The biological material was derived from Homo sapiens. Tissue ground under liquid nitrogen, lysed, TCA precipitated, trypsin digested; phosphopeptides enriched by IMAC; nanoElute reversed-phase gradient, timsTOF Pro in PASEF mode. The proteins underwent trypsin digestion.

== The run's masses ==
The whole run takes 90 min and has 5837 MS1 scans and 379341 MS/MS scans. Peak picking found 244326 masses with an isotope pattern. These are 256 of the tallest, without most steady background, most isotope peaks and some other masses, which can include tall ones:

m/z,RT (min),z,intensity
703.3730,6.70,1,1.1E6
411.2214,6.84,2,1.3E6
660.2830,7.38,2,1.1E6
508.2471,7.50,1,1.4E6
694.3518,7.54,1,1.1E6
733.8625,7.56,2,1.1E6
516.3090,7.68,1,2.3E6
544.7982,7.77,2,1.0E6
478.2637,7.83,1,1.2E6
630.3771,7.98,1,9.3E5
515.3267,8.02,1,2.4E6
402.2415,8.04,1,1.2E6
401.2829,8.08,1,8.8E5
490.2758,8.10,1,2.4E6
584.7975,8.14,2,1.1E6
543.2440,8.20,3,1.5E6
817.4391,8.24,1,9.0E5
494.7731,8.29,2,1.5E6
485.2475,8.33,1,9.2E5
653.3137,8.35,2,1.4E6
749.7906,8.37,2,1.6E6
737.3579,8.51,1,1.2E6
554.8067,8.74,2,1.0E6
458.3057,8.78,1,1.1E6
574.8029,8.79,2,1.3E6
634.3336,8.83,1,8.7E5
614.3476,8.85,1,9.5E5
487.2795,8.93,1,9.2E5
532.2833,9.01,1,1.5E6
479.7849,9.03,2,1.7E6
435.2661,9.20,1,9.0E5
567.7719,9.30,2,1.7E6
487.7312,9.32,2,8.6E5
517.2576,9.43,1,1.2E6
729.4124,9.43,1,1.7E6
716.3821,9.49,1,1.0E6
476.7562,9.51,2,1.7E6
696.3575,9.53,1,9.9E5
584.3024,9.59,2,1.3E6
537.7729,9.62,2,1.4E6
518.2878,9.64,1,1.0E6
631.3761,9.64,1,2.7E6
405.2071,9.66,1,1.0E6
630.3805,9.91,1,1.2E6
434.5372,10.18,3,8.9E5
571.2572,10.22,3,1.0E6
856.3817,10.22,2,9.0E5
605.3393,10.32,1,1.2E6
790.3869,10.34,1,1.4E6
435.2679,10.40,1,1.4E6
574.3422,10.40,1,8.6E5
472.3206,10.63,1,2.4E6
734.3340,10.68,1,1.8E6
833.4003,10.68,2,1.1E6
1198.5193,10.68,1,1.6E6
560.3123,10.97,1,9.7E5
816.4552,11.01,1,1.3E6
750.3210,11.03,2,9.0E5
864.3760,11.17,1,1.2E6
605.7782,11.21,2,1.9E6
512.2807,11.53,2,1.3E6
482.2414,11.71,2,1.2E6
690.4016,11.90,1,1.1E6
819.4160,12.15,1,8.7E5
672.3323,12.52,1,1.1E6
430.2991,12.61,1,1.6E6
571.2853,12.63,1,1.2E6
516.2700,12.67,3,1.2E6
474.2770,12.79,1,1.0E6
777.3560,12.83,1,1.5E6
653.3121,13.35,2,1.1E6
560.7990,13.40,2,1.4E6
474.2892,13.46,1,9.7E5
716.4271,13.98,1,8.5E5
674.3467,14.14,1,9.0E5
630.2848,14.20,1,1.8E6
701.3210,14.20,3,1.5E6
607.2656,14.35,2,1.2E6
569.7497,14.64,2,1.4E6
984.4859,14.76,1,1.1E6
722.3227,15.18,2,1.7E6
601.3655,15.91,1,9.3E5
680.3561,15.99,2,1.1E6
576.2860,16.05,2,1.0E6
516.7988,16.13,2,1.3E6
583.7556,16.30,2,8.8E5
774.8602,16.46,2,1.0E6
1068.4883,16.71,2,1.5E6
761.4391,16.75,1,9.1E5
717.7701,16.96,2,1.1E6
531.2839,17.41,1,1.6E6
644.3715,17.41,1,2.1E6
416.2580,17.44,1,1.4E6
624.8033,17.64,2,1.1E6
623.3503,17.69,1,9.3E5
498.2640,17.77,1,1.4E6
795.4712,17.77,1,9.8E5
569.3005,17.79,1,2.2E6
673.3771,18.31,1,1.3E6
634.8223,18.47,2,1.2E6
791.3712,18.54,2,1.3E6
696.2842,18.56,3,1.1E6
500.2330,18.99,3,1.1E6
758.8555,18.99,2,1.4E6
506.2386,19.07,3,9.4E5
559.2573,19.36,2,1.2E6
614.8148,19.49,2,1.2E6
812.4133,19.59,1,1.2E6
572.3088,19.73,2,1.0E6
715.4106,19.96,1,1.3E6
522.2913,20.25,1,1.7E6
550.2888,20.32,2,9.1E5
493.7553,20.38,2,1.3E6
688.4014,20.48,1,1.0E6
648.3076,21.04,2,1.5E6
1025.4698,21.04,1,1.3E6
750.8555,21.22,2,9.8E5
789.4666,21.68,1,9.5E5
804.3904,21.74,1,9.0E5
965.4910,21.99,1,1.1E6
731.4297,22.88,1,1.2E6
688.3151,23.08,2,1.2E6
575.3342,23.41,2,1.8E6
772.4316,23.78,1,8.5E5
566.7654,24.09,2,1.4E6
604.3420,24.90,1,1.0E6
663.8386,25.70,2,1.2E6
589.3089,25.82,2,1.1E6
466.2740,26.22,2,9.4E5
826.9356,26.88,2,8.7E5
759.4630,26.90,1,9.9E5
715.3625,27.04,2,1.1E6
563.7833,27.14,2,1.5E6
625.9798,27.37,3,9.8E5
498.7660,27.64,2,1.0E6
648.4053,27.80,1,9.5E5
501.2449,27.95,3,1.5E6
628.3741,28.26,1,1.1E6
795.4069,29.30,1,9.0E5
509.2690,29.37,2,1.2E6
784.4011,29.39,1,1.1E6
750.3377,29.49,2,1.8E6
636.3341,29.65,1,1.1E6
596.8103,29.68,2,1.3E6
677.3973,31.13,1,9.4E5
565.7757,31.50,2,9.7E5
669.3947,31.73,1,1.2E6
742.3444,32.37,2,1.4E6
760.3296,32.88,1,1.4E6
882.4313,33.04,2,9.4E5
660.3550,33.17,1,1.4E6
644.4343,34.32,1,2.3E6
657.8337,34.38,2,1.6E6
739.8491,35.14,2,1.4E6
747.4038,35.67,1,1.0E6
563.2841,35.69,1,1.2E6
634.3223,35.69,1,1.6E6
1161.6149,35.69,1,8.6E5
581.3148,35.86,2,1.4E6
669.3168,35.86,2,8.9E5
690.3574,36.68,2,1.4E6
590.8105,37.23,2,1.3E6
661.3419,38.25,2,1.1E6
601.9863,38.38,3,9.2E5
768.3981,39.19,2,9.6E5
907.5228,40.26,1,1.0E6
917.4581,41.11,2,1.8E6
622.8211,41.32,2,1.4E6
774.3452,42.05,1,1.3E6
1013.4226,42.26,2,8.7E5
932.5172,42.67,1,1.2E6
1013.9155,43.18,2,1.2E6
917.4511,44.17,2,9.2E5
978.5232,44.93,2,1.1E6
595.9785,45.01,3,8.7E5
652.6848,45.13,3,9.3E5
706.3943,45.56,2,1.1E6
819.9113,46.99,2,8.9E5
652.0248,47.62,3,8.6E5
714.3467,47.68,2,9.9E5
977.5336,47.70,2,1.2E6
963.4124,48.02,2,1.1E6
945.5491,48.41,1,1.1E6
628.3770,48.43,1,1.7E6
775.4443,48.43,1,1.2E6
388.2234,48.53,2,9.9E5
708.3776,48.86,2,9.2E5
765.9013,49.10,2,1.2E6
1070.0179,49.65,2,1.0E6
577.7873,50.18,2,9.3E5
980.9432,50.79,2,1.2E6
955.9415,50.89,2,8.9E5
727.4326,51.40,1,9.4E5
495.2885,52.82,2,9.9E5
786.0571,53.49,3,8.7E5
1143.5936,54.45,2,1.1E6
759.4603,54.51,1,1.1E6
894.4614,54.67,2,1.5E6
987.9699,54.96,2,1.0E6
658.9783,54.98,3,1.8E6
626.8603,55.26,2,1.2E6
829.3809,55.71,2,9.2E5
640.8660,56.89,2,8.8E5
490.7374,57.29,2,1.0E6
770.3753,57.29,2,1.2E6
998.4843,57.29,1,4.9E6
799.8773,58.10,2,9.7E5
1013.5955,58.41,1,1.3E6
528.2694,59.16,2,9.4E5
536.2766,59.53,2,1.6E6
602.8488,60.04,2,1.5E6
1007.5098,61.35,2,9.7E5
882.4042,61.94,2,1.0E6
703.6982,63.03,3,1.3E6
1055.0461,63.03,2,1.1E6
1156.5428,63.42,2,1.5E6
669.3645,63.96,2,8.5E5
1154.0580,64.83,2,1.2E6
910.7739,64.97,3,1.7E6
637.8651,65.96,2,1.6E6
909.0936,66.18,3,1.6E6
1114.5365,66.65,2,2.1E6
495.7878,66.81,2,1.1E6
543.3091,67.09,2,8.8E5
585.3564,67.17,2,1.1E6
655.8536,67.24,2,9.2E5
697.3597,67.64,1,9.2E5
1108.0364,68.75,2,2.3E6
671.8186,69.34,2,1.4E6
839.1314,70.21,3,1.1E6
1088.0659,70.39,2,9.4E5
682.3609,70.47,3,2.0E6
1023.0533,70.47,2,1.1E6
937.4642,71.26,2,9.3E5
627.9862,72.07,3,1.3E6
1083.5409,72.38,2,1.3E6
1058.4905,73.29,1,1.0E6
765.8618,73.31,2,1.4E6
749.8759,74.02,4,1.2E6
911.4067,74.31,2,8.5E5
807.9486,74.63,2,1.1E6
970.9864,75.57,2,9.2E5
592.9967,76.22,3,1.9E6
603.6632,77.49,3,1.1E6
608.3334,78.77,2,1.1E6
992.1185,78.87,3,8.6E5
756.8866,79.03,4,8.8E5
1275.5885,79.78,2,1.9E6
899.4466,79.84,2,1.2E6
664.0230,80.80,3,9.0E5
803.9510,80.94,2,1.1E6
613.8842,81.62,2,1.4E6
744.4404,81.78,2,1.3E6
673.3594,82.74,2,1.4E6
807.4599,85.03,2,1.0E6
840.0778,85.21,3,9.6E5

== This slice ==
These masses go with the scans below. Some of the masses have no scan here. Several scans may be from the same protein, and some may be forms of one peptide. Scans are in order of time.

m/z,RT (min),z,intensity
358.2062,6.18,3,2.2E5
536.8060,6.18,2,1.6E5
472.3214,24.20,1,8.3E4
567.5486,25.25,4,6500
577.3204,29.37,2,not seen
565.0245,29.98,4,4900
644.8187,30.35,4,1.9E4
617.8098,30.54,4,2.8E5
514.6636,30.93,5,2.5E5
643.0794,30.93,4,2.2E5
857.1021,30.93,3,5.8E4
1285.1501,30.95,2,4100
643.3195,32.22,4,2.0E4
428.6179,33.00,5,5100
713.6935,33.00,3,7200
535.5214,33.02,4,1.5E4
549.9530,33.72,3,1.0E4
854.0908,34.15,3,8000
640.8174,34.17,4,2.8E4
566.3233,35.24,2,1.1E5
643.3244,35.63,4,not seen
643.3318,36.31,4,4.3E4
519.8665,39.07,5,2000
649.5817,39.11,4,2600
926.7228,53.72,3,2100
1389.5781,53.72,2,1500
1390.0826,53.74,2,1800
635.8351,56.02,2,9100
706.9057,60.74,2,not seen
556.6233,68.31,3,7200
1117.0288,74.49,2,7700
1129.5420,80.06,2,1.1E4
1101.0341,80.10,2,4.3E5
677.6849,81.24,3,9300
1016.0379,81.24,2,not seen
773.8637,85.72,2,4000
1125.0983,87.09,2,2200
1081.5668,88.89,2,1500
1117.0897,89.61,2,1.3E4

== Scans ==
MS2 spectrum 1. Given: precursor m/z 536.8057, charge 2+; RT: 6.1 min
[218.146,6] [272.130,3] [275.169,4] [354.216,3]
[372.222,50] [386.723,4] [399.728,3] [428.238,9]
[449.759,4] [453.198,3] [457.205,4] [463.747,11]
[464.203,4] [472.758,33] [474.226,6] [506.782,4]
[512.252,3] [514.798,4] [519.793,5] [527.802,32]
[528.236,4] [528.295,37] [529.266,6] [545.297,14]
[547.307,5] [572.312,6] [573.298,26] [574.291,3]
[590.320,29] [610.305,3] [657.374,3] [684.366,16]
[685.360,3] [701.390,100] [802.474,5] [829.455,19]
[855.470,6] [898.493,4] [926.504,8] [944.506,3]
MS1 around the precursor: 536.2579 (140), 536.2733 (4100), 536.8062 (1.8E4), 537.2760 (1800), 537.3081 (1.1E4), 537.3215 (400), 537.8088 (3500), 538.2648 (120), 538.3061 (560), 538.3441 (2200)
Proposed peptide: RDTTVKPGAK (firm, 99%)
Protein: Anterior gradient protein 2 homolog (AGR2, O95994)
Peaks accounted for: b6 701.390; y4 372.222; p-NH3(2+) 528.295; p-H2O(2+) 527.802; b5 573.298; b6-NH3 684.366; b8(2+) 428.238; b9 926.504; b8 855.470; b4 474.226; y2 218.146; y3 275.169; b4-NH3 457.205; y9-H2O 898.493; y9-H2O(2+) 449.759; b7(2+) 399.728

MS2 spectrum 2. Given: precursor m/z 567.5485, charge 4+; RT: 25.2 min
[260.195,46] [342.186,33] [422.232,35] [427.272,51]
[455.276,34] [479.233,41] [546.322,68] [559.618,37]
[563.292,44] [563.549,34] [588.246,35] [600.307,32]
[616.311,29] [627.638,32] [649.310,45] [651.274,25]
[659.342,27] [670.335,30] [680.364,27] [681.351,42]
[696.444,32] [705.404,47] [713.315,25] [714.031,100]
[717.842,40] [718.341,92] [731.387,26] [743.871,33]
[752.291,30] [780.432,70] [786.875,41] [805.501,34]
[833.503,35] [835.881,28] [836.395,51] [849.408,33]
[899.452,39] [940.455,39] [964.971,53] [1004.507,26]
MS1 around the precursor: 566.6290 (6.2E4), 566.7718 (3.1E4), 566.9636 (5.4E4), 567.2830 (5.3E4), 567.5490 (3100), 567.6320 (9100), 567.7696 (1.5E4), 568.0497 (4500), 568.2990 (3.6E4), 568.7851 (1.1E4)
Proposed peptide: KPLMIIHHLDEC(cam)PHSQALK (firm, 99%)
Protein: Anterior gradient protein 2 homolog (AGR2, O95994)
Peaks accounted for: y7 780.432; y5 546.322; y16(2+) 964.971; internal PLMIIH 705.404; y2 260.195; y11(2+) 649.310; p-NH3(4+) 563.292; y17(3+) 681.351; y12(2+) 717.842; y15(2+) 899.452; y8 940.455; b7 833.503; b6 696.444

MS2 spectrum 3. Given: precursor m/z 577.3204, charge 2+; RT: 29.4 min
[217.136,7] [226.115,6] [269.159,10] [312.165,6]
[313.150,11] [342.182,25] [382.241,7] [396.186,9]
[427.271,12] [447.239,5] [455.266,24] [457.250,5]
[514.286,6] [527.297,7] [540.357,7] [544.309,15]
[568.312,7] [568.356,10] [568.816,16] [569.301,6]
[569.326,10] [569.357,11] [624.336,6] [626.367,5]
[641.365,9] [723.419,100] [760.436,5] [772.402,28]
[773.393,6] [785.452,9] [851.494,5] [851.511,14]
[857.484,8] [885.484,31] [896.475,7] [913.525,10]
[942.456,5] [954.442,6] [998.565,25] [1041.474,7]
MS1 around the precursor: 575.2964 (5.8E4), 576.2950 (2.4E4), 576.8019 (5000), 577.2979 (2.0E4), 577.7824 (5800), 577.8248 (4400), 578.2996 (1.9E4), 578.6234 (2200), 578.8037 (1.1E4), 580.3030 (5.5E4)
Proposed peptide: TSNKPLMIIH (firm, 99%)
Protein: Anterior gradient protein 2 homolog (AGR2, O95994)
Peaks accounted for: y6 723.419; b8 885.484; b7 772.402; b9 998.565; internal PLM 342.182; internal PLMI 455.266; p-NH3(2+) 568.816; y7 851.511; y2 269.159; b6 641.365; a8 857.484; y3 382.241; p-H2O(2+) 568.312; b6-NH3 624.336; y5 626.367

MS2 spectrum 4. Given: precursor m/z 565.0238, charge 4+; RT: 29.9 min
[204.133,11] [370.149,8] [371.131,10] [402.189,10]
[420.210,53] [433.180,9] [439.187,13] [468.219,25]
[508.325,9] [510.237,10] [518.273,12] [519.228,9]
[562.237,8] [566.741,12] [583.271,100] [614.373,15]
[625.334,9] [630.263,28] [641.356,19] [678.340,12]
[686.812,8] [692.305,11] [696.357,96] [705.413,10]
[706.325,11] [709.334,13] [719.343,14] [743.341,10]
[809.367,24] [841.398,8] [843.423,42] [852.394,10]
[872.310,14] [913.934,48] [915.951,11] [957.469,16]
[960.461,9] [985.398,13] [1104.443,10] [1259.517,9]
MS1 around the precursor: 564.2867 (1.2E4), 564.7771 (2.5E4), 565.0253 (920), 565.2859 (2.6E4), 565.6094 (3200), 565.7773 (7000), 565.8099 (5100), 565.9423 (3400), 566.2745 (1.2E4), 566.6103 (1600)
Proposed peptide: TSNKPLMIIHHLDEC(cam)PHSQ (firm, 99%)
Protein: Anterior gradient protein 2 homolog (AGR2, O95994)
Peaks accounted for: y15(2+) 913.934; y10(2+) 630.263; y4 468.219; b6 641.356; y7 872.310; y18(3+) 719.343; y8 985.398; y9-H2O 1104.443; y12(2+) 743.341; y10 1259.517; y11(2+) 686.812; y6-H2O(2+) 370.149

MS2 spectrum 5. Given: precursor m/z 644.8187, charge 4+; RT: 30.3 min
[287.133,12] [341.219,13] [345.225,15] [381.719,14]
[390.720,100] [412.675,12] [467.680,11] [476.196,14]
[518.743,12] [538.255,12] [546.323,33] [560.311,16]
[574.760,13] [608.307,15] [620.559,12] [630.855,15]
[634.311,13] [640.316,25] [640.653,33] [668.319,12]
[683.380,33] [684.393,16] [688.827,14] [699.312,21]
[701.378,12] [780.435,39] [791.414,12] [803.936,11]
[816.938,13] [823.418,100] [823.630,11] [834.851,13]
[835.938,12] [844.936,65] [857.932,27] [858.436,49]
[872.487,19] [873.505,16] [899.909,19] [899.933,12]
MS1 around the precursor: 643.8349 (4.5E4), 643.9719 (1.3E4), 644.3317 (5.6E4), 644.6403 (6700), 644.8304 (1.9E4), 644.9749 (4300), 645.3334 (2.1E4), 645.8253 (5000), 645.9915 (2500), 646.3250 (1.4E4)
Proposed peptide: TSNKPLM(ox)IIHHLDEC(triox)PHSQALK (speculative, 35%)
Protein: Anterior gradient protein 2 homolog (AGR2, O95994), if the peptide is right
Peaks accounted for: y7(2+) 390.720; b14(2+) 823.418; y7 780.435; y6 683.380; y5 546.323; p-H2O(4+) 640.316; y7-H2O(2+) 381.719; internal SQA 287.133; b12(2+) 701.378

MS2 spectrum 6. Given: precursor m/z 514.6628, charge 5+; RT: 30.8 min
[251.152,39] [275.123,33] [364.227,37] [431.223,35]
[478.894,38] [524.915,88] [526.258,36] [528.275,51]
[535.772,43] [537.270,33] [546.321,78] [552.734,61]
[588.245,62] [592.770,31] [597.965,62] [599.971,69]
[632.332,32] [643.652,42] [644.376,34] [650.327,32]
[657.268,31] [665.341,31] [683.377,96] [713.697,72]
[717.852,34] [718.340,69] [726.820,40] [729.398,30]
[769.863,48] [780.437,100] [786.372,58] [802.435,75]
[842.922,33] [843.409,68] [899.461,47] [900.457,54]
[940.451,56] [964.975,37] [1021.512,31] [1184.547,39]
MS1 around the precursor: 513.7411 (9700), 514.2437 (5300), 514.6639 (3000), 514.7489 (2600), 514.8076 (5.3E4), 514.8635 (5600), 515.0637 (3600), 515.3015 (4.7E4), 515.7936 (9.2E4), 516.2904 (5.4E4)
Relative to scan 2, this peptide measures about 302.11 Da heavier. Recurring here: scan 2's y5, y7, y8, y12(2+), y15(2+) and y16(2+).
Proposed peptide: TSNKPLMIIHHLDEC(cam)PHSQALK (firm, 99%)
Protein: Anterior gradient protein 2 homolog (AGR2, O95994)
Peaks accounted for: y7 780.437; y6 683.377; y5 546.321; y18(3+) 713.697; y15(3+) 599.971; y13(2+) 786.372; y8 940.451; b5 528.275; y15(2+) 899.461; y16(3+) 643.652; y10 1184.547; y12(3+) 478.894; y16(2+) 964.975; y9-H2O(2+) 526.258; b4 431.223; y12(2+) 717.852; y14(2+) 842.922; internal HH 275.123; y17(2+) 1021.512; y10(2+) 592.770

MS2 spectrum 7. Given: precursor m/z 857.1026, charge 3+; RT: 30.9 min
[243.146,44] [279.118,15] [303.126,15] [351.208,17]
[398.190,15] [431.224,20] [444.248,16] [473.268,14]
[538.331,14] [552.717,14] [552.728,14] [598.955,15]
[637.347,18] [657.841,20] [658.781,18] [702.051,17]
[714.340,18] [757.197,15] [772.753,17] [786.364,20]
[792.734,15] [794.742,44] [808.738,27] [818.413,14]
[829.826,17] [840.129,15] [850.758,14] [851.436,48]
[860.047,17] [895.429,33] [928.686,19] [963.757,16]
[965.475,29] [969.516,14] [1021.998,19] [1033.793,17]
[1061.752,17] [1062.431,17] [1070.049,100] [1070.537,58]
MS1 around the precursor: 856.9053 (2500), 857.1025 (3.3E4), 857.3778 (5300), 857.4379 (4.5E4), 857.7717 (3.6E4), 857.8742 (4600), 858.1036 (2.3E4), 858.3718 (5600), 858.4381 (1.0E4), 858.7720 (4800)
Proposed peptide: TSNKPLMIIHHLDEC(cam)PHSQALK (tentative, 60%)
Protein: Anterior gradient protein 2 homolog (AGR2, O95994), if the peptide is right
Peaks accounted for: b15(2+) 895.429; y13(2+) 786.364; b4 431.224; b3 303.126

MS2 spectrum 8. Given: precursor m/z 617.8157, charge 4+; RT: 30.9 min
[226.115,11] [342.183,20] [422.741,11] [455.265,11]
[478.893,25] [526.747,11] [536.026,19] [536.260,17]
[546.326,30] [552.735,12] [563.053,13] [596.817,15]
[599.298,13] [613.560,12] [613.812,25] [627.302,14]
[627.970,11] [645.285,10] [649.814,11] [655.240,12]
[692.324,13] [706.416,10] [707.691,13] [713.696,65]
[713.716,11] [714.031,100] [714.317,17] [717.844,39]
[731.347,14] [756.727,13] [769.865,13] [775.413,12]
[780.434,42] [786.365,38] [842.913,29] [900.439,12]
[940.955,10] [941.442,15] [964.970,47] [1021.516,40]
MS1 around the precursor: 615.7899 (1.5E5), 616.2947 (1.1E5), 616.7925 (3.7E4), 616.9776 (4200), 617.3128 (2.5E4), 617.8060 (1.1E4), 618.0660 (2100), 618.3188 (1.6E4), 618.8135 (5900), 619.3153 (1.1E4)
Against scan 6, this peptide measures about 101.04 Da lighter. Shared peaks include that scan's y7, y12(2+), y12(3+), y13(2+), y14(2+), y16(2+), y17(2+) and y18(3+).
Proposed peptide: SNKPLMIIHHLDEC(cam)PHSQALK (good, 90%)
Protein: Anterior gradient protein 2 homolog (AGR2, O95994)
Peaks accounted for: y18(3+) iso1 714.031; y18(3+) 713.696; y16(2+) 964.970; y7 780.434; y17(2+) 1021.516; y12(2+) 717.844; y13(2+) 786.365; y5 546.326; y14(2+) 842.913; y12(3+) 478.893; p-NH3(4+) iso1 613.812; internal PLM 342.183; p-NH3(4+) 613.560; y9-NH3(2+) 526.747; internal PLMI 455.265

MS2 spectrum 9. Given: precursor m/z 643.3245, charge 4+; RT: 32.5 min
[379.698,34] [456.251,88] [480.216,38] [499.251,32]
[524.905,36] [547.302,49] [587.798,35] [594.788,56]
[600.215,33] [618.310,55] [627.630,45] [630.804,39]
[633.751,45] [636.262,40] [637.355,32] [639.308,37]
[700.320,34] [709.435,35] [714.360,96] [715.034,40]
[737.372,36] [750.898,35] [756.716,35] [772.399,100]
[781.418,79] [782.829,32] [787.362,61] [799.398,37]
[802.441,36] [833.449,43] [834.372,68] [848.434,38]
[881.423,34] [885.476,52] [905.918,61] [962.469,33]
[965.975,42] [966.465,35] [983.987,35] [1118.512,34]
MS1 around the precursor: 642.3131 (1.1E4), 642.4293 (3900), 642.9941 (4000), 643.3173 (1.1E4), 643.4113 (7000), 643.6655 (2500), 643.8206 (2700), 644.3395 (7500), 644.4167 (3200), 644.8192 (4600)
Proposed peptide: TSNKPLMIIHHLDEC(cam)PHSQ(deam)ALK (fair, 80%)
Protein: Anterior gradient protein 2 homolog (AGR2, O95994), if the peptide is right
Peaks accounted for: b7 772.399; y7 781.418; b8 885.476; y5 547.302; y13(3+) 524.905; y19(3+) 756.716; b13(2+) 750.898

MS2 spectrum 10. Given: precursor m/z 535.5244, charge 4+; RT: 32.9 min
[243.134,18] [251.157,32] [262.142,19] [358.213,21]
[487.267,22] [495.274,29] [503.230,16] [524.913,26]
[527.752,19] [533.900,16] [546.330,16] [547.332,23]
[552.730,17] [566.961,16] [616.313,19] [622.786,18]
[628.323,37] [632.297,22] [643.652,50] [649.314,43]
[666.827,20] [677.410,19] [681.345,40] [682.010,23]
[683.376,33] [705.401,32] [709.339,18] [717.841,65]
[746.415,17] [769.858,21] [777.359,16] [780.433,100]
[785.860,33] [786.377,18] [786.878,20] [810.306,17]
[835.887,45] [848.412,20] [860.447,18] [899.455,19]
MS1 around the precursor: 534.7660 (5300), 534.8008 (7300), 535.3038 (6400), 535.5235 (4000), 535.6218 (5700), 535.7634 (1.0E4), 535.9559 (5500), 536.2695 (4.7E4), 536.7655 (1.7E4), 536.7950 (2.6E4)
Relative to scan 2, the neutral mass is about 128.10 Da lighter. Shared peaks include scan 2's y5, y7, y11(2+), y12(2+), y15(2+) and y17(3+). Moved by the same mass: scan 2's b7 to 705.401 (b6 here).
Proposed peptide: PLMIIHHLDEC(cam)PHSQALK (firm, 99%)
Protein: Anterior gradient protein 2 homolog (AGR2, O95994)
Peaks accounted for: y7 780.433; y12(2+) 717.841; y16(3+) 643.652; y11(2+) 649.314; y17(3+) 681.345; y6 683.376; b6 705.401; internal MIIH 495.274; internal LMI 358.213; y13(2+) iso1 786.878; a6 677.410; y15(2+) 899.455; y13(2+) 786.377; y12-NH3(2+) 709.339; y5 546.330; y13-H2O(2+) 777.359

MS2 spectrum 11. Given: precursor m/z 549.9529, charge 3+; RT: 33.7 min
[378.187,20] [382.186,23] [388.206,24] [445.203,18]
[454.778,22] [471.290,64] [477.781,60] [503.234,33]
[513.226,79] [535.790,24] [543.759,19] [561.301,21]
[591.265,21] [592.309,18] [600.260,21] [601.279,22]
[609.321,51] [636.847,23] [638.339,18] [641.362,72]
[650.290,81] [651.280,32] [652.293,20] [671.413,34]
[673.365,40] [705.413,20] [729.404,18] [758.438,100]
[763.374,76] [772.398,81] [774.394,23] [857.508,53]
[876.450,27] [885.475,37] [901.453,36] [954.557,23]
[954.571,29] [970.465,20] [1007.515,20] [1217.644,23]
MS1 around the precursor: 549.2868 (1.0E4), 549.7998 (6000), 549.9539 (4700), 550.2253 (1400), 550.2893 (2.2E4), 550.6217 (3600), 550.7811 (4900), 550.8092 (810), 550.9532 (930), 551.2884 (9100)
Compared with scan 3, this peptide measures about 494.21 Da heavier. Shared peaks include scan 3's b6, b7 and b8. Shifted by that mass: scan 3's y2 to 763.374 (y6 here), y3 to 876.450 (y7 here), y6 to 1217.644 (y10 here).
Proposed peptide: TSNKPLMIIHHLDE (firm, 99%)
Protein: Anterior gradient protein 2 homolog (AGR2, O95994)
Peaks accounted for: y5 650.290; b7 772.398; y4 513.226; y6 763.374; b6 641.362; y10(2+) 609.321; y11(2+) 673.365; b8 885.475; internal HHLD 503.234; y7 876.450; internal IHH 388.206; b11(2+) 636.847; y10 1217.644; y6(2+) 382.186; internal PLMIIH 705.413; y8 1007.515; b7-NH3(2+) 378.187

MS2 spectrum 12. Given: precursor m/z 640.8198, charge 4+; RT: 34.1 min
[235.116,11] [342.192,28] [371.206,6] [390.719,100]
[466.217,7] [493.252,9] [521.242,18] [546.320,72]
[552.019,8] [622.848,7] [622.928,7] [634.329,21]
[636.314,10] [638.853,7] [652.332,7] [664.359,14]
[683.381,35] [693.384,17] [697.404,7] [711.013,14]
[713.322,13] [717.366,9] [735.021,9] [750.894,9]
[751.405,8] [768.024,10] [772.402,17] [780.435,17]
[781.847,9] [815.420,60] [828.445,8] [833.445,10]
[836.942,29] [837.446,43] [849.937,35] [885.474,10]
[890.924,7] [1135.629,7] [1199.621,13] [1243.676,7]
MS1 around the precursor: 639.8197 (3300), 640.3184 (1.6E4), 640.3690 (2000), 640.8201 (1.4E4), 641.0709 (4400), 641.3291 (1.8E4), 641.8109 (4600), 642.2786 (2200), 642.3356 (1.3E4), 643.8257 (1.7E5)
Proposed peptide: TSNKPLMIIHHLDEC(triox)PHSQALK (tentative, 40%)
Protein: Anterior gradient protein 2 homolog (AGR2, O95994), if the peptide is right
Peaks accounted for: y7(2+) 390.719; y5 546.320; b14(2+) 815.420; y6 683.381; y6(2+) 342.192; internal PHSQAL 634.329; internal PHSQA 521.242; b12(2+) 693.384; b7 772.402; y7 780.435; y12(2+) 713.322; internal PH 235.116; p-H2O(4+) 636.314; b8 885.474; b13(2+) 750.894; y13(2+) 781.847; b10 1135.629; y8(2+) 466.217; b15(2+) 890.924

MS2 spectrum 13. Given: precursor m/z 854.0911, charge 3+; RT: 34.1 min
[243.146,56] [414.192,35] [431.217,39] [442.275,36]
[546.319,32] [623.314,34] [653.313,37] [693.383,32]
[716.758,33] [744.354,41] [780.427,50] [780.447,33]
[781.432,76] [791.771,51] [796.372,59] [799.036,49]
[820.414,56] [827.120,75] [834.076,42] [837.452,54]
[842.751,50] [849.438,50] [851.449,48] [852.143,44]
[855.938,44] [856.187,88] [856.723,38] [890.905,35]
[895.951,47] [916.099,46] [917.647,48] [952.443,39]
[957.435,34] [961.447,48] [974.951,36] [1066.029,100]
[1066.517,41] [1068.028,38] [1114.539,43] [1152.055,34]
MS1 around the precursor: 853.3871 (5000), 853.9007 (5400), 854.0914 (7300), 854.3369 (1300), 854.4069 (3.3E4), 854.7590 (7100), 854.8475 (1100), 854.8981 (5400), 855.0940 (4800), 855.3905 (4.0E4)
Proposed peptide: TSNKPLMIIHHLDEC(triox)PHSQALK (speculative, 35%)
Protein: Anterior gradient protein 2 homolog (AGR2, O95994), if the peptide is right
Peaks accounted for: y7 780.427; b4 431.217; b4-NH3 414.192; b15(2+) 890.905; b12(2+) 693.383; y5 546.319

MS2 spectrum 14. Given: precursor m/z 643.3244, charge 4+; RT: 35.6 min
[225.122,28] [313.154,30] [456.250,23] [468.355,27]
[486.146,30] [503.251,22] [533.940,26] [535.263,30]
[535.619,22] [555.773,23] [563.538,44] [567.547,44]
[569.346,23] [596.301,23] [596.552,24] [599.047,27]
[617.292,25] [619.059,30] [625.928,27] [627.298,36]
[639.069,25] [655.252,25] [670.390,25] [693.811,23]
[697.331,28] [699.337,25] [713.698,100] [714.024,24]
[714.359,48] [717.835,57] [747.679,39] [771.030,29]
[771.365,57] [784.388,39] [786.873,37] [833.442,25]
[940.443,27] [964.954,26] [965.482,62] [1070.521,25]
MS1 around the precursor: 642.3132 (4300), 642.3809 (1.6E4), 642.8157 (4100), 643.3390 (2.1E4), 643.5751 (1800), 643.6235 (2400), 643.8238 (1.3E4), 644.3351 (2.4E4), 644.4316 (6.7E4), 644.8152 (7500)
Proposed peptide: no confident match

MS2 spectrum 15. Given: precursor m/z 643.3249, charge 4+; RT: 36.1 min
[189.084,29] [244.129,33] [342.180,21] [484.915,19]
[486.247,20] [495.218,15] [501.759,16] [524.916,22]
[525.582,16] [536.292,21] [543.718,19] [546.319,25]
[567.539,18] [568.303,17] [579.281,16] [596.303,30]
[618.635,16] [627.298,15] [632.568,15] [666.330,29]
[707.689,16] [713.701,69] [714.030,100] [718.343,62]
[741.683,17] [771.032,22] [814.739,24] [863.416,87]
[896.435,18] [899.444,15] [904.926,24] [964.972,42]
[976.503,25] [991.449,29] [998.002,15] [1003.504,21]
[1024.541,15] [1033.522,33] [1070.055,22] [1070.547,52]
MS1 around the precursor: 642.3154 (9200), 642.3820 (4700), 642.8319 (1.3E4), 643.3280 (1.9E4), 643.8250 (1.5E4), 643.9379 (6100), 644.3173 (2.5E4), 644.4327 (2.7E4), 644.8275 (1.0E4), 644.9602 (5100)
Proposed peptide: TSN(deam)KPLMIIHHLDEC(cam)PHSQALK (speculative, 15%); or TSNKPLMIIHHLDEC(cam)PHSQALK selected as M+1 (speculative, 10%)
Either deamidation, or the instrument picked a heavier isotope.
Protein: Anterior gradient protein 2 homolog (AGR2, O95994), if the peptide is right
Peaks accounted for (first sequence): y18(3+) iso1 714.030; y18(3+) 713.701; y16(2+) 964.972; y20(4+) 596.303; b2 189.084; y5 546.319; b20(3+) 771.032; y18(2+) 1070.055; internal PLM 342.180; y15(2+) 899.444; internal HLDE 495.218

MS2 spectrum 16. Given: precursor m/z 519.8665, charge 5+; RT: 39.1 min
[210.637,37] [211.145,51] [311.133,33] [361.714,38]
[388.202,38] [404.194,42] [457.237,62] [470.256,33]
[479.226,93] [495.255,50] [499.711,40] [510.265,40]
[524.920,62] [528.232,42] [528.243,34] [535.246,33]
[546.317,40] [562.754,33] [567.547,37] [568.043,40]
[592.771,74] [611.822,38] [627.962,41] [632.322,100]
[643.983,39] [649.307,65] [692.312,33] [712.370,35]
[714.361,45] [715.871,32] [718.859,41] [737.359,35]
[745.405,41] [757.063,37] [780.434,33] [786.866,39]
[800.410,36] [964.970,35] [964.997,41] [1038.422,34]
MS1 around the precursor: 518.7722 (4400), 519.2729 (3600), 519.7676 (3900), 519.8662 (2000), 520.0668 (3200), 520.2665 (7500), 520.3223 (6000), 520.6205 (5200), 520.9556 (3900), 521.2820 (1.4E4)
Proposed peptide: (+26)-TSNKPLMIIHHLDEC(cam)PHSQALK (speculative, 35%)
Protein: Anterior gradient protein 2 homolog (AGR2, O95994), if the peptide is right
Peaks accounted for: y10(2+) 592.771; y11(2+) 649.307; b4 457.237; y5 546.317; y16(2+) 964.970; b3-H2O 311.133; y9(2+) 535.246; y7 780.434

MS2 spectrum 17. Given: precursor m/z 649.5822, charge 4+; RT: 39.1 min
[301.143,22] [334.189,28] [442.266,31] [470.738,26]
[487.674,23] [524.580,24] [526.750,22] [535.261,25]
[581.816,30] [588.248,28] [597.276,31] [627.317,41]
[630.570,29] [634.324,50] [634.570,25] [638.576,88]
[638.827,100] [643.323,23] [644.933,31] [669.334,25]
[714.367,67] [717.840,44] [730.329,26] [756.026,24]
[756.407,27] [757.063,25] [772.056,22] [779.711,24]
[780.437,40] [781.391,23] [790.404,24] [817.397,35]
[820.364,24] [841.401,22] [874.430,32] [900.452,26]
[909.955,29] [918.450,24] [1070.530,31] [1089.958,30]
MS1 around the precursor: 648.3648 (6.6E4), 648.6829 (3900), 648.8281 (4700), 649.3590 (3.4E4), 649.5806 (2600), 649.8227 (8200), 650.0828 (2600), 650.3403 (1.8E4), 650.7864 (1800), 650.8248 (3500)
Proposed peptide: (+26)-TSNKPLMIIHHLDEC(cam)PHSQALK (speculative, 25%)
Protein: Anterior gradient protein 2 homolog (AGR2, O95994), if the peptide is right
Peaks accounted for: y12(2+) 717.840; y7 780.437; y4-NH3 442.266; b6(2+) 334.189; y19(3+) 756.407; y8(2+) 470.738; y9(2+) 535.261; y13(3+) 524.580; b7-NH3 781.391; y9-NH3(2+) 526.750

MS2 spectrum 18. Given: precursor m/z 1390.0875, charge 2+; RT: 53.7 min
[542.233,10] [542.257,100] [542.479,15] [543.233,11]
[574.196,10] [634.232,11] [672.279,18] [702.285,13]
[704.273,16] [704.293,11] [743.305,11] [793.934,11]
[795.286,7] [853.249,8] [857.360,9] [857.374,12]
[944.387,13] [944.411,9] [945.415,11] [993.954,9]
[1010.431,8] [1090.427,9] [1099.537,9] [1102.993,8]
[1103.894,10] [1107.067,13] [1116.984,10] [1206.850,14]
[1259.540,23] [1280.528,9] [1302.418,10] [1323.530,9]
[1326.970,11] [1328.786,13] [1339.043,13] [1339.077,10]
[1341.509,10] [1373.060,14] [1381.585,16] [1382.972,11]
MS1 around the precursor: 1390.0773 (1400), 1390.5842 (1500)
Proposed peptide: DGAELGEAGGSTPNTVTMEMQC(cam)PPGNAS selected as M+1 (good, 85%)
Protein: Mas-related G-protein coupled receptor member F (MRGPRF, Q96AM1)
Peaks accounted for: y6 542.257; b7 672.279; y7 702.285; b11 944.387; b6 543.233; y10 1090.427; b10 857.360

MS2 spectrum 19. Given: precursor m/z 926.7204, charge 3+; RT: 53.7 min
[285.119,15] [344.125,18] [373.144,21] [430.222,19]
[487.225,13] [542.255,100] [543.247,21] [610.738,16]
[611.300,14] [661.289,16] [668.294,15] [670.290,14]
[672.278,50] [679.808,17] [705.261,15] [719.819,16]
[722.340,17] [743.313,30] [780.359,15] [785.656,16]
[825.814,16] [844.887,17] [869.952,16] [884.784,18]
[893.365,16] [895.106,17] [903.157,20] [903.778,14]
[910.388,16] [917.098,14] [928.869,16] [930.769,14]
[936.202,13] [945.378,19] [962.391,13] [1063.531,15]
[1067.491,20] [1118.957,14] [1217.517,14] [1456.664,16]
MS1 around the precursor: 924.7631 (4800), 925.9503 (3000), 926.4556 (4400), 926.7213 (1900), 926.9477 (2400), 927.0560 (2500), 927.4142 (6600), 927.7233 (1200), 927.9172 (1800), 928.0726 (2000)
Proposed peptide: DGAELGEAGGSTPNTVTMEMQC(cam)PPGNAS (tentative, 60%)
Protein: Mas-related G-protein coupled receptor member F (MRGPRF, Q96AM1), if the peptide is right
Peaks accounted for: y6 542.255; b7 672.278; b8 743.313; b6 543.247; b16 1456.664

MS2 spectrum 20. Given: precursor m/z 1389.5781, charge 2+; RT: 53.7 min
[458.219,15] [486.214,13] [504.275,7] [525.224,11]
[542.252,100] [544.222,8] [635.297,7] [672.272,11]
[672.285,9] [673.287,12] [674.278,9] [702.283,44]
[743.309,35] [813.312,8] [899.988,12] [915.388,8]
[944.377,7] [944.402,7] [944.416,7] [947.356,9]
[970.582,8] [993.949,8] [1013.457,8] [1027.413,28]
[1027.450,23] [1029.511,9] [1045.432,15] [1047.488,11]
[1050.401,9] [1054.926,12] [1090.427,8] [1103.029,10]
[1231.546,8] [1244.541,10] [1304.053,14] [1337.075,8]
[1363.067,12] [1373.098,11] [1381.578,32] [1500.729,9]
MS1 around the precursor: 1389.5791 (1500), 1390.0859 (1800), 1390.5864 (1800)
Proposed peptide: DGAELGEAGGSTPNTVTMEMQC(cam)PPGNAS (good, 90%)
Protein: Mas-related G-protein coupled receptor member F (MRGPRF, Q96AM1)
Peaks accounted for: y6 542.252; y7 702.283; b8 743.309; b12-H2O 1027.450; a5 458.219; b12 1045.432; b5 486.214; b6-H2O 525.224; b7 672.285; y10 1090.427; y8-NH3 813.312; b11 944.402; y9-NH3 944.377

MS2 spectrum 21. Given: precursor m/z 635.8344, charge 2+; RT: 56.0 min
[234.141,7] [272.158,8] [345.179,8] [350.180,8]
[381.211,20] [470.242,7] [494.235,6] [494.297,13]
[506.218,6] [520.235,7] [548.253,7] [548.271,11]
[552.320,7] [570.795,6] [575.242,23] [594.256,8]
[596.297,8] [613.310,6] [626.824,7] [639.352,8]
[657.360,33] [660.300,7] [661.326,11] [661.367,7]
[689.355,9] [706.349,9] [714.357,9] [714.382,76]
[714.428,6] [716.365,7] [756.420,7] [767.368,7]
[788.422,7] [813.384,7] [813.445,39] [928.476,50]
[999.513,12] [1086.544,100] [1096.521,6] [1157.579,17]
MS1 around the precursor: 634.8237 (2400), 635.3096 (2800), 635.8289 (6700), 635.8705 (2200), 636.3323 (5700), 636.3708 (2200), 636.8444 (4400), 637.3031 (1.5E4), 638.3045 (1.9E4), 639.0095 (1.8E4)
Proposed peptide: LASADVGYLFSK (firm, 99%)
Protein: Mas-related G-protein coupled receptor member F (MRGPRF, Q96AM1)
Peaks accounted for: y10 1086.544; y6 714.382; y8 928.476; y7 813.445; y5 657.360; y3 381.211; y11 1157.579; y4 494.297; y9 999.513; b3 272.158; b7-H2O 596.297; y5-H2O 639.352; y2 234.141; p-H2O(2+) 626.824

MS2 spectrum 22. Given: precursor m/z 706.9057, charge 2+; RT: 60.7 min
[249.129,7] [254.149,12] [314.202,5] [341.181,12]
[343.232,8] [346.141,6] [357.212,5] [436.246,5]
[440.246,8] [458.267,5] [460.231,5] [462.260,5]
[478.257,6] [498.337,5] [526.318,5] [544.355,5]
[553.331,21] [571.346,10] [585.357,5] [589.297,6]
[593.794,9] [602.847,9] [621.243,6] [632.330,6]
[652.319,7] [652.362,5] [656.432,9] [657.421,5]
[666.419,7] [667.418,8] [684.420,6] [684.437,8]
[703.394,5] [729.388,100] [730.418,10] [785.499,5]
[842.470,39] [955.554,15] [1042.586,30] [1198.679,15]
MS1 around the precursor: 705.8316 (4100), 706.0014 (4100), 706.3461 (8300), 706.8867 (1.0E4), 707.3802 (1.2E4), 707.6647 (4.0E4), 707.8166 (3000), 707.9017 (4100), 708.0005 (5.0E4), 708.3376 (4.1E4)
Proposed peptide: LTGVSLLPAVSAER (good, 90%)
Protein: Mas-related G-protein coupled receptor member F (MRGPRF, Q96AM1)
Peaks accounted for: y7 729.388; y8 842.470; y10 1042.586; b6-H2O 553.331; y9 955.554; y12 1198.679; b3-H2O 254.149; b6 571.346; b5-H2O 440.246; b7-H2O 666.419; y6 632.330; internal GVSL 357.212

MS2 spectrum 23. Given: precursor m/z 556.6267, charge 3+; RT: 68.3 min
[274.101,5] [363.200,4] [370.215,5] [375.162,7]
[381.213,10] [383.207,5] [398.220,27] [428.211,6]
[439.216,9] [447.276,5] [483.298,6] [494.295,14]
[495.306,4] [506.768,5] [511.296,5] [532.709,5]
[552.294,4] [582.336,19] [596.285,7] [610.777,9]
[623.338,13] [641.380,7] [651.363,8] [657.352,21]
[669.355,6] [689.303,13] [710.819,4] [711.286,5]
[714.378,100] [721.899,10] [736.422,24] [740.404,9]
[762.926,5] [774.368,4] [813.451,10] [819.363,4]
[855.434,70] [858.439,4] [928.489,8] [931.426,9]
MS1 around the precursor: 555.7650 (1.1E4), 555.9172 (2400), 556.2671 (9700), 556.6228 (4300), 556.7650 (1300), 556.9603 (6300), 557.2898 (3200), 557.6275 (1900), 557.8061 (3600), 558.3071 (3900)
Relative to scan 21, the neutral mass is about 397.20 Da heavier. Recurring here: that scan's y3, y4, y5, y6, y7 and y8.
Proposed peptide: FLHLASADVGYLFSK (firm, 99%)
Protein: Mas-related G-protein coupled receptor member F (MRGPRF, Q96AM1)
Peaks accounted for: y6 714.378; b8 855.434; b3 398.220; y5 657.352; b5 582.336; y4 494.295; y3 381.213; y7 813.451; b7 740.404; b6-H2O 651.363; y8 928.489; b4 511.296; internal SAD 274.101; y3-H2O 363.200

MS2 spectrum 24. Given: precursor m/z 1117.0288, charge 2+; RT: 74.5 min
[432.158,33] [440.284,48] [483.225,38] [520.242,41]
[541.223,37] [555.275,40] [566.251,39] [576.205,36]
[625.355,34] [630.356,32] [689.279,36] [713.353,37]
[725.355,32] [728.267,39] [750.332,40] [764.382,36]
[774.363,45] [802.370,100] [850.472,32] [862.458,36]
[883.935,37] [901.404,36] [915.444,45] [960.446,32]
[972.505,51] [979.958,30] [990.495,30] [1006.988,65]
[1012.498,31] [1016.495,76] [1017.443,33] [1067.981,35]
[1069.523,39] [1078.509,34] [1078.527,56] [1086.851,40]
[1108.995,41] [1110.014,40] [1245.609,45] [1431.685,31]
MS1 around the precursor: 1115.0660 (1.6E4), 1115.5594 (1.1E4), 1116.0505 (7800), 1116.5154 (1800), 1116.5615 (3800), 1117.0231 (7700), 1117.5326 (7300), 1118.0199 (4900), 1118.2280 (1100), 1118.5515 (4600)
Proposed peptide: GW(diox)GDQLIWTQTYEEALYK (speculative, 35%)
Protein: Anterior gradient protein 2 homolog (AGR2, O95994), if the peptide is right
Peaks accounted for: b7 802.370; y8 1016.495; y7 915.444; y10 1245.609; b5 576.205; y12-NH3(2+) 764.382; b6 689.279; y11 1431.685

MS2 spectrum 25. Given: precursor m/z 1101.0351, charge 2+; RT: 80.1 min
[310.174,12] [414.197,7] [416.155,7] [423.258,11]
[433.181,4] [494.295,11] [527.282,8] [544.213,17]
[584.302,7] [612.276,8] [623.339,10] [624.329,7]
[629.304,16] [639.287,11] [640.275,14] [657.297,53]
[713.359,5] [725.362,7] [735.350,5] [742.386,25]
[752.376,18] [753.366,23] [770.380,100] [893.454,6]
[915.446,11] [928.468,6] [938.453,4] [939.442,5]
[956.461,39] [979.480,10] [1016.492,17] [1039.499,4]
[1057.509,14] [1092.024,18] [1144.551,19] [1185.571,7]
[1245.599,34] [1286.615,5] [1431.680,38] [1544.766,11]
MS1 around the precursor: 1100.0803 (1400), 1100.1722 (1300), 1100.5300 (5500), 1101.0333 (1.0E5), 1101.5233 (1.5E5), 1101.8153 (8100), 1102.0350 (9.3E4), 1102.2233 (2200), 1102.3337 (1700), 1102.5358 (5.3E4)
Proposed peptide: GWGDQLIWTQTYEEALYK (firm, 99%)
Protein: Anterior gradient protein 2 homolog (AGR2, O95994)
Peaks accounted for: b7 770.380; b6 657.297; b8 956.461; y11 1431.680; y10 1245.599; a7 742.386; y9 1144.551; p-H2O(2+) 1092.024; y6 752.376; b5 544.213; y8 1016.492; a6 629.304; b6-NH3 640.275; b9 1057.509; y2 310.174; y3 423.258; y7 915.446; y4 494.295; y12 1544.766; b6-H2O 639.287; y5 623.339; y16(2+) 979.480; b4 416.155; internal GDQL 414.197; b10 1185.571; a8 928.468; y14(2+) 893.454; b8-NH3 939.442; b11 1286.615; y6-NH3 735.350; b9-H2O 1039.499; b8-H2O 938.453

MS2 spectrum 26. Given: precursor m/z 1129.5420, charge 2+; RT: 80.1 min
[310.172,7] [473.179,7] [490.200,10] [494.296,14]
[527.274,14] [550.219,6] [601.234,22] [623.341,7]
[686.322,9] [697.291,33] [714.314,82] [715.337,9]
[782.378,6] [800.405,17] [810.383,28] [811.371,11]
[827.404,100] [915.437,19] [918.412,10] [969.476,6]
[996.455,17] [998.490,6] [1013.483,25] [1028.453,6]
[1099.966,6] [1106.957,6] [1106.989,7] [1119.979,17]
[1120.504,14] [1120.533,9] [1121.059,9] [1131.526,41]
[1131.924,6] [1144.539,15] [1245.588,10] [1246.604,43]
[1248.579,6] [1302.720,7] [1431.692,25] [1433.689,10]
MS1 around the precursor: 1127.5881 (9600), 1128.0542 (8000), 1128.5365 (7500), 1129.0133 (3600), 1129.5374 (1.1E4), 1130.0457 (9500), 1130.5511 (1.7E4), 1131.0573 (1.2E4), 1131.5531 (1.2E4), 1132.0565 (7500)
Against scan 25, the neutral mass is about 57.01 Da heavier. Shared peaks include scan 25's y2, y4, y5, y7, y9, y10 and y11. Shifted by that mass: scan 25's b4 to 473.179, b5 to 601.234, b6 to 714.314, b7 to 827.404, b8 to 1013.483.
Proposed peptide: (cam)-GWGDQLIWTQTYEEALYK (fair, 70%)
Protein: Anterior gradient protein 2 homolog (AGR2, O95994), if the peptide is right
Peaks accounted for: b7 827.404; b6 714.314; b6-NH3 697.291; b7-NH3 810.383; y11 1431.692; b8 1013.483; b5 601.234; y7 915.437; b8-NH3 996.455; y9 1144.539; y4 494.296; y10 1245.588; a6 686.322; p-H2O(2+) 1120.533; y5 623.341; b4 473.179; y2 310.172; y8-H2O 998.490

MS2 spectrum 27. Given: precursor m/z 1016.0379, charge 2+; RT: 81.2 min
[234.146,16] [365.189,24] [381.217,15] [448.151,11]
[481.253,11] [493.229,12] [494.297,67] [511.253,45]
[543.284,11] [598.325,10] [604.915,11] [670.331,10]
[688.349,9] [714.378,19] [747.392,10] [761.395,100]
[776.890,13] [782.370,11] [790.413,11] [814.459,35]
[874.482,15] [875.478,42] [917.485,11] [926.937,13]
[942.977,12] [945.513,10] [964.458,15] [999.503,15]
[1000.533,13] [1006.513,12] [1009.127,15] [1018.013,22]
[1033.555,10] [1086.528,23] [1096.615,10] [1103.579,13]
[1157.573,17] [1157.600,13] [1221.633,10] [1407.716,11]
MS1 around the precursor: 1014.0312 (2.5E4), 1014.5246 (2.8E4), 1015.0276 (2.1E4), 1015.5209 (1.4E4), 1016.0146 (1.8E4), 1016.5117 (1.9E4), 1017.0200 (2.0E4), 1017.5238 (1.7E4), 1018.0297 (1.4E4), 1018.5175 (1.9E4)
Against scan 23, this peptide measures about 363.20 Da heavier. Shared peaks include that scan's y3, y4 and y6. Moved by the same mass: scan 23's b4 to 874.482 (b7 here).
Proposed peptide: SIYFLHLASADVGYLFSK (firm, 99%)
Protein: Mas-related G-protein coupled receptor member F (MRGPRF, Q96AM1)
Peaks accounted for: b6 761.395; y4 494.297; b4 511.253; y10 1086.528; y6 714.378; y11 1157.573; y2 234.146; y9 999.503; b7 874.482; y3 381.217; b10 1103.579; b17(2+) 942.977; b10-H2O(2+) 543.284; y13 1407.716; b8 945.513

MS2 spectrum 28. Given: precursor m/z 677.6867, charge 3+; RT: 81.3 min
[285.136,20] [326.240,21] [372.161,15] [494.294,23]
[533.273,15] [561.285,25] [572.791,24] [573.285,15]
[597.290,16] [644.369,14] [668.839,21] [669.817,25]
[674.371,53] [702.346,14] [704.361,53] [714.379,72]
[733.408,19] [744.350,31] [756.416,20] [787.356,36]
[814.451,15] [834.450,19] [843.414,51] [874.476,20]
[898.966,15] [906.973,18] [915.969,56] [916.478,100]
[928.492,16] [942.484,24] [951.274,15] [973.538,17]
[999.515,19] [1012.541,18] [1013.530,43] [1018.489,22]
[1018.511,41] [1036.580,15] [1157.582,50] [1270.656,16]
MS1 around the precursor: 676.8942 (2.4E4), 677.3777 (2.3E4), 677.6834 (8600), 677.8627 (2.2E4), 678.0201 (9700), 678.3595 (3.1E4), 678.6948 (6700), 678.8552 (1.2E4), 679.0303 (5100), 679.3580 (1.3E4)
The same neutral mass as scan 27, in a different charge state and at about the same time. Recurring here: scan 27's b7, y4, y6, y9 and y11.
Proposed peptide: SIYFLHLASADVGYLFSK (firm, 99%)
Protein: Mas-related G-protein coupled receptor member F (MRGPRF, Q96AM1)
Peaks accounted for: y16(2+) iso1 916.478; y6 714.379; y16(2+) 915.969; y13(2+) 704.361; y11 1157.582; y4 494.294; b7 874.476; y15(2+) 834.450; y9 999.515; y16-H2O(2+) 906.973; y12 1270.656

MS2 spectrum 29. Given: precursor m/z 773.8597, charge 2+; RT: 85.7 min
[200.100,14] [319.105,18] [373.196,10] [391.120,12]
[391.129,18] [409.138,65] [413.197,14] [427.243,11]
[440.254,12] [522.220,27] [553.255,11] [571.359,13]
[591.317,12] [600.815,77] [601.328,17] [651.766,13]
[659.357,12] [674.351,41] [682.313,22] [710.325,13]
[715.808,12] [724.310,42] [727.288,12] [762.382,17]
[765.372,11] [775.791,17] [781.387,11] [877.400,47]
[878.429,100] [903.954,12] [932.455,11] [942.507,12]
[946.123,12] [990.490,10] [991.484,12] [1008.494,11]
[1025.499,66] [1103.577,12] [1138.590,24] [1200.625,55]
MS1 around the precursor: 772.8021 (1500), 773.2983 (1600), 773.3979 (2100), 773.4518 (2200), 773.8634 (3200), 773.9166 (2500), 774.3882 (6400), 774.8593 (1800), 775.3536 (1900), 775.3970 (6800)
Proposed peptide: C(triox)ASVIFPAWYWR (speculative, 35%)
Protein: Mas-related G-protein coupled receptor member F (MRGPRF, Q96AM1), if the peptide is right
Peaks accounted for: y6 878.429; y7 1025.499; b4 409.138; b5 522.220; y8 1138.590; b4-H2O 391.129; y5 781.387

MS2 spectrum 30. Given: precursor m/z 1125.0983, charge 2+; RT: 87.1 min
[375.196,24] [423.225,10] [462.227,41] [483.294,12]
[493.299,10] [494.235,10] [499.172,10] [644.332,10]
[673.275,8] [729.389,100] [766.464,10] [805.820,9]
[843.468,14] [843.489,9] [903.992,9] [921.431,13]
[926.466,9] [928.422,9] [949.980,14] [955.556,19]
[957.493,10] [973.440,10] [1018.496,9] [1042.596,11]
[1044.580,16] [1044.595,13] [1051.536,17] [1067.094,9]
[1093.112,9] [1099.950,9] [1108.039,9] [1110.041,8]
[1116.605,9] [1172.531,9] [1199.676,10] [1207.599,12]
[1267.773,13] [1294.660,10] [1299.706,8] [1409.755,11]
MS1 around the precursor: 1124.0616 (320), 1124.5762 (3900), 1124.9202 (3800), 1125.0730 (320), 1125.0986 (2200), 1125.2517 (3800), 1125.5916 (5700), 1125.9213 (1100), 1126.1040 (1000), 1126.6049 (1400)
Compared with scan 22, the neutral mass is about 836.39 Da heavier. Shared peaks include scan 22's y7, y9 and y10.
Proposed peptide: VLGLC(cam)M(ox)FLTGVSLLPAVSAER (good, 90%)
Protein: Mas-related G-protein coupled receptor member F (MRGPRF, Q96AM1)
Peaks accounted for: y7 729.389; y4 462.227; y3 375.196; y9 955.556; b9 1051.536; b11 1207.599; y10 1042.596; b12 1294.660; p-CH4SO(2+) 1093.112; p-NH3(2+) 1116.605; y13 1299.706

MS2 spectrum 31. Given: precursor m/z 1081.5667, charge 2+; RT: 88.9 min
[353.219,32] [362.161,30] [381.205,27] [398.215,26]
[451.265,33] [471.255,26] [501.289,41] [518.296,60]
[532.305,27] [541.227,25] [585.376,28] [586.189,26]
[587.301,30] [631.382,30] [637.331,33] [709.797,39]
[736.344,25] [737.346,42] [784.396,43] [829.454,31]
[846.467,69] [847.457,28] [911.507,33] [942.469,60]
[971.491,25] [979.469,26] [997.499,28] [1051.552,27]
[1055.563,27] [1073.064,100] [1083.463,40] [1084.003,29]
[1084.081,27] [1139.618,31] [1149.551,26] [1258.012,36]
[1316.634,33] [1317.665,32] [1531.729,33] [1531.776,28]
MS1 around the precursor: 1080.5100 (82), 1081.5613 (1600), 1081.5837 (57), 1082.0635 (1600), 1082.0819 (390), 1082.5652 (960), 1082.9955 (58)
Proposed peptide: AVFSILNTGGFLGTFADYIR (good, 90%)
Protein: Mas-related G-protein coupled receptor member F (MRGPRF, Q96AM1)
Peaks accounted for: p-NH3(2+) 1073.064; b8 846.467; y8 942.469; b5 518.296; y6 784.396; y3 451.265; y5 637.331; b8-NH3 829.454; b6 631.382; y14 1531.776; y9 1055.563

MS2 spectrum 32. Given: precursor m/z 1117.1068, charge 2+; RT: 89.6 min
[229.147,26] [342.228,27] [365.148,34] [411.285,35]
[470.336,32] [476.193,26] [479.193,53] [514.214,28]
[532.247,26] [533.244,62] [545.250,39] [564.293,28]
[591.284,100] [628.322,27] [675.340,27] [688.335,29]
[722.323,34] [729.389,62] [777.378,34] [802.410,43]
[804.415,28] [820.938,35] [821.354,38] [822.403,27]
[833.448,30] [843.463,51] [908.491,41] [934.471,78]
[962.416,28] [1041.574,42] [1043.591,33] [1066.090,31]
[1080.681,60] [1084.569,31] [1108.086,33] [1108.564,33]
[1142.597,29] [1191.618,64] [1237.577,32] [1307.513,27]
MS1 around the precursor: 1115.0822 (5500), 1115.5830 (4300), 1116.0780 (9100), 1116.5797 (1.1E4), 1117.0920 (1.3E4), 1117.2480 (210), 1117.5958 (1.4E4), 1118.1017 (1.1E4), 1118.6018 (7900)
Proposed peptide: LLVGSEDYGRDLTGVQNLRK (tentative, 60%)
Peaks accounted for: p-H2O(2+) 1108.086

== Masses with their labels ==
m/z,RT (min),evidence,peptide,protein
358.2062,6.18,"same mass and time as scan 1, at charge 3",RDTTVKPGAK,AGR2
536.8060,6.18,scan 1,RDTTVKPGAK,AGR2
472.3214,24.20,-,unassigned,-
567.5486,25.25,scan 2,KPLMIIHHLDEC(cam)PHSQALK,AGR2
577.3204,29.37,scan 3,TSNKPLMIIH,AGR2
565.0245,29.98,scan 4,TSNKPLMIIHHLDEC(cam)PHSQ,AGR2
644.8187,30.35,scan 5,TSNKPLM(ox)IIHHLDEC(triox)PHSQALK (only a guess),"AGR2, if the peptide is right"
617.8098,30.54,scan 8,SNKPLMIIHHLDEC(cam)PHSQALK,AGR2
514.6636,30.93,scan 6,TSNKPLMIIHHLDEC(cam)PHSQALK,AGR2
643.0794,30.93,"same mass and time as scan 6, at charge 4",TSNKPLMIIHHLDEC(cam)PHSQALK,AGR2
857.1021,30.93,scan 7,TSNKPLMIIHHLDEC(cam)PHSQALK (uncertain),"AGR2, if the peptide is right"
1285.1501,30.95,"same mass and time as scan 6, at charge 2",TSNKPLMIIHHLDEC(cam)PHSQALK,AGR2
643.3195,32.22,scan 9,TSNKPLMIIHHLDEC(cam)PHSQ(deam)ALK (uncertain),"AGR2, if the peptide is right"
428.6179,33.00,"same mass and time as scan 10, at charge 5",PLMIIHHLDEC(cam)PHSQALK,AGR2
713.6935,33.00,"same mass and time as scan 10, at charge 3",PLMIIHHLDEC(cam)PHSQALK,AGR2
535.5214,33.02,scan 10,PLMIIHHLDEC(cam)PHSQALK,AGR2
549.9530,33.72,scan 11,TSNKPLMIIHHLDE,AGR2
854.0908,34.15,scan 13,TSNKPLMIIHHLDEC(triox)PHSQALK (only a guess),"AGR2, if the peptide is right"
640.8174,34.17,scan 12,TSNKPLMIIHHLDEC(triox)PHSQALK (only a guess),"AGR2, if the peptide is right"
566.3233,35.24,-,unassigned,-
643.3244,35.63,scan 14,unassigned,-
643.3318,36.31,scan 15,TSN(deam)KPLMIIHHLDEC(cam)PHSQALK (only a guess),"AGR2, if the peptide is right"
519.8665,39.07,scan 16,(+26)-TSNKPLMIIHHLDEC(cam)PHSQALK (only a guess),"AGR2, if the peptide is right"
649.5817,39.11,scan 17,(+26)-TSNKPLMIIHHLDEC(cam)PHSQALK (only a guess),"AGR2, if the peptide is right"
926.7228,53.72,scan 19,DGAELGEAGGSTPNTVTMEMQC(cam)PPGNAS (uncertain),"MRGPRF, if the peptide is right"
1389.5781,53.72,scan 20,DGAELGEAGGSTPNTVTMEMQC(cam)PPGNAS,MRGPRF
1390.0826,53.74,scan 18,DGAELGEAGGSTPNTVTMEMQC(cam)PPGNAS selected as M+1,MRGPRF
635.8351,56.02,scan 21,LASADVGYLFSK,MRGPRF
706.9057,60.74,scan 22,LTGVSLLPAVSAER,MRGPRF
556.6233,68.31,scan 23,FLHLASADVGYLFSK,MRGPRF
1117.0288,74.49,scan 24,GW(diox)GDQLIWTQTYEEALYK (only a guess),"AGR2, if the peptide is right"
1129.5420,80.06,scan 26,(cam)-GWGDQLIWTQTYEEALYK (uncertain),"AGR2, if the peptide is right"
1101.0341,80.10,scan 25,GWGDQLIWTQTYEEALYK,AGR2
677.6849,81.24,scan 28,SIYFLHLASADVGYLFSK,MRGPRF
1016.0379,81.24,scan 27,SIYFLHLASADVGYLFSK,MRGPRF
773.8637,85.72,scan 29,C(triox)ASVIFPAWYWR (only a guess),"MRGPRF, if the peptide is right"
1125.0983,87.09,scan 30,VLGLC(cam)M(ox)FLTGVSLLPAVSAER,MRGPRF
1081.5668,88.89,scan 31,AVFSILNTGGFLGTFADYIR,MRGPRF
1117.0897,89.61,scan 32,LLVGSEDYGRDLTGVQNLRK (uncertain),-

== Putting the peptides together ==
- Scans 1, 2, 3, 4, 6, 8, 10, 11 and 25: 9 peptides of Anterior gradient protein 2 homolog (AGR2, O95994). These scans cover residues 21-30, 47-64 and 67-88 of its 175 residues. Scans 5, 7, 9, 12, 13, 15, 16, 17, 24 and 26 may belong here too.
- Scans 18, 20, 21, 22, 23, 27, 28, 30 and 31: 7 peptides of Mas-related G-protein coupled receptor member F (MRGPRF, Q96AM1). These scans cover residues 79-116, 121-141 and 316-343 of its 343 residues. Scans 19 and 29 may belong here too.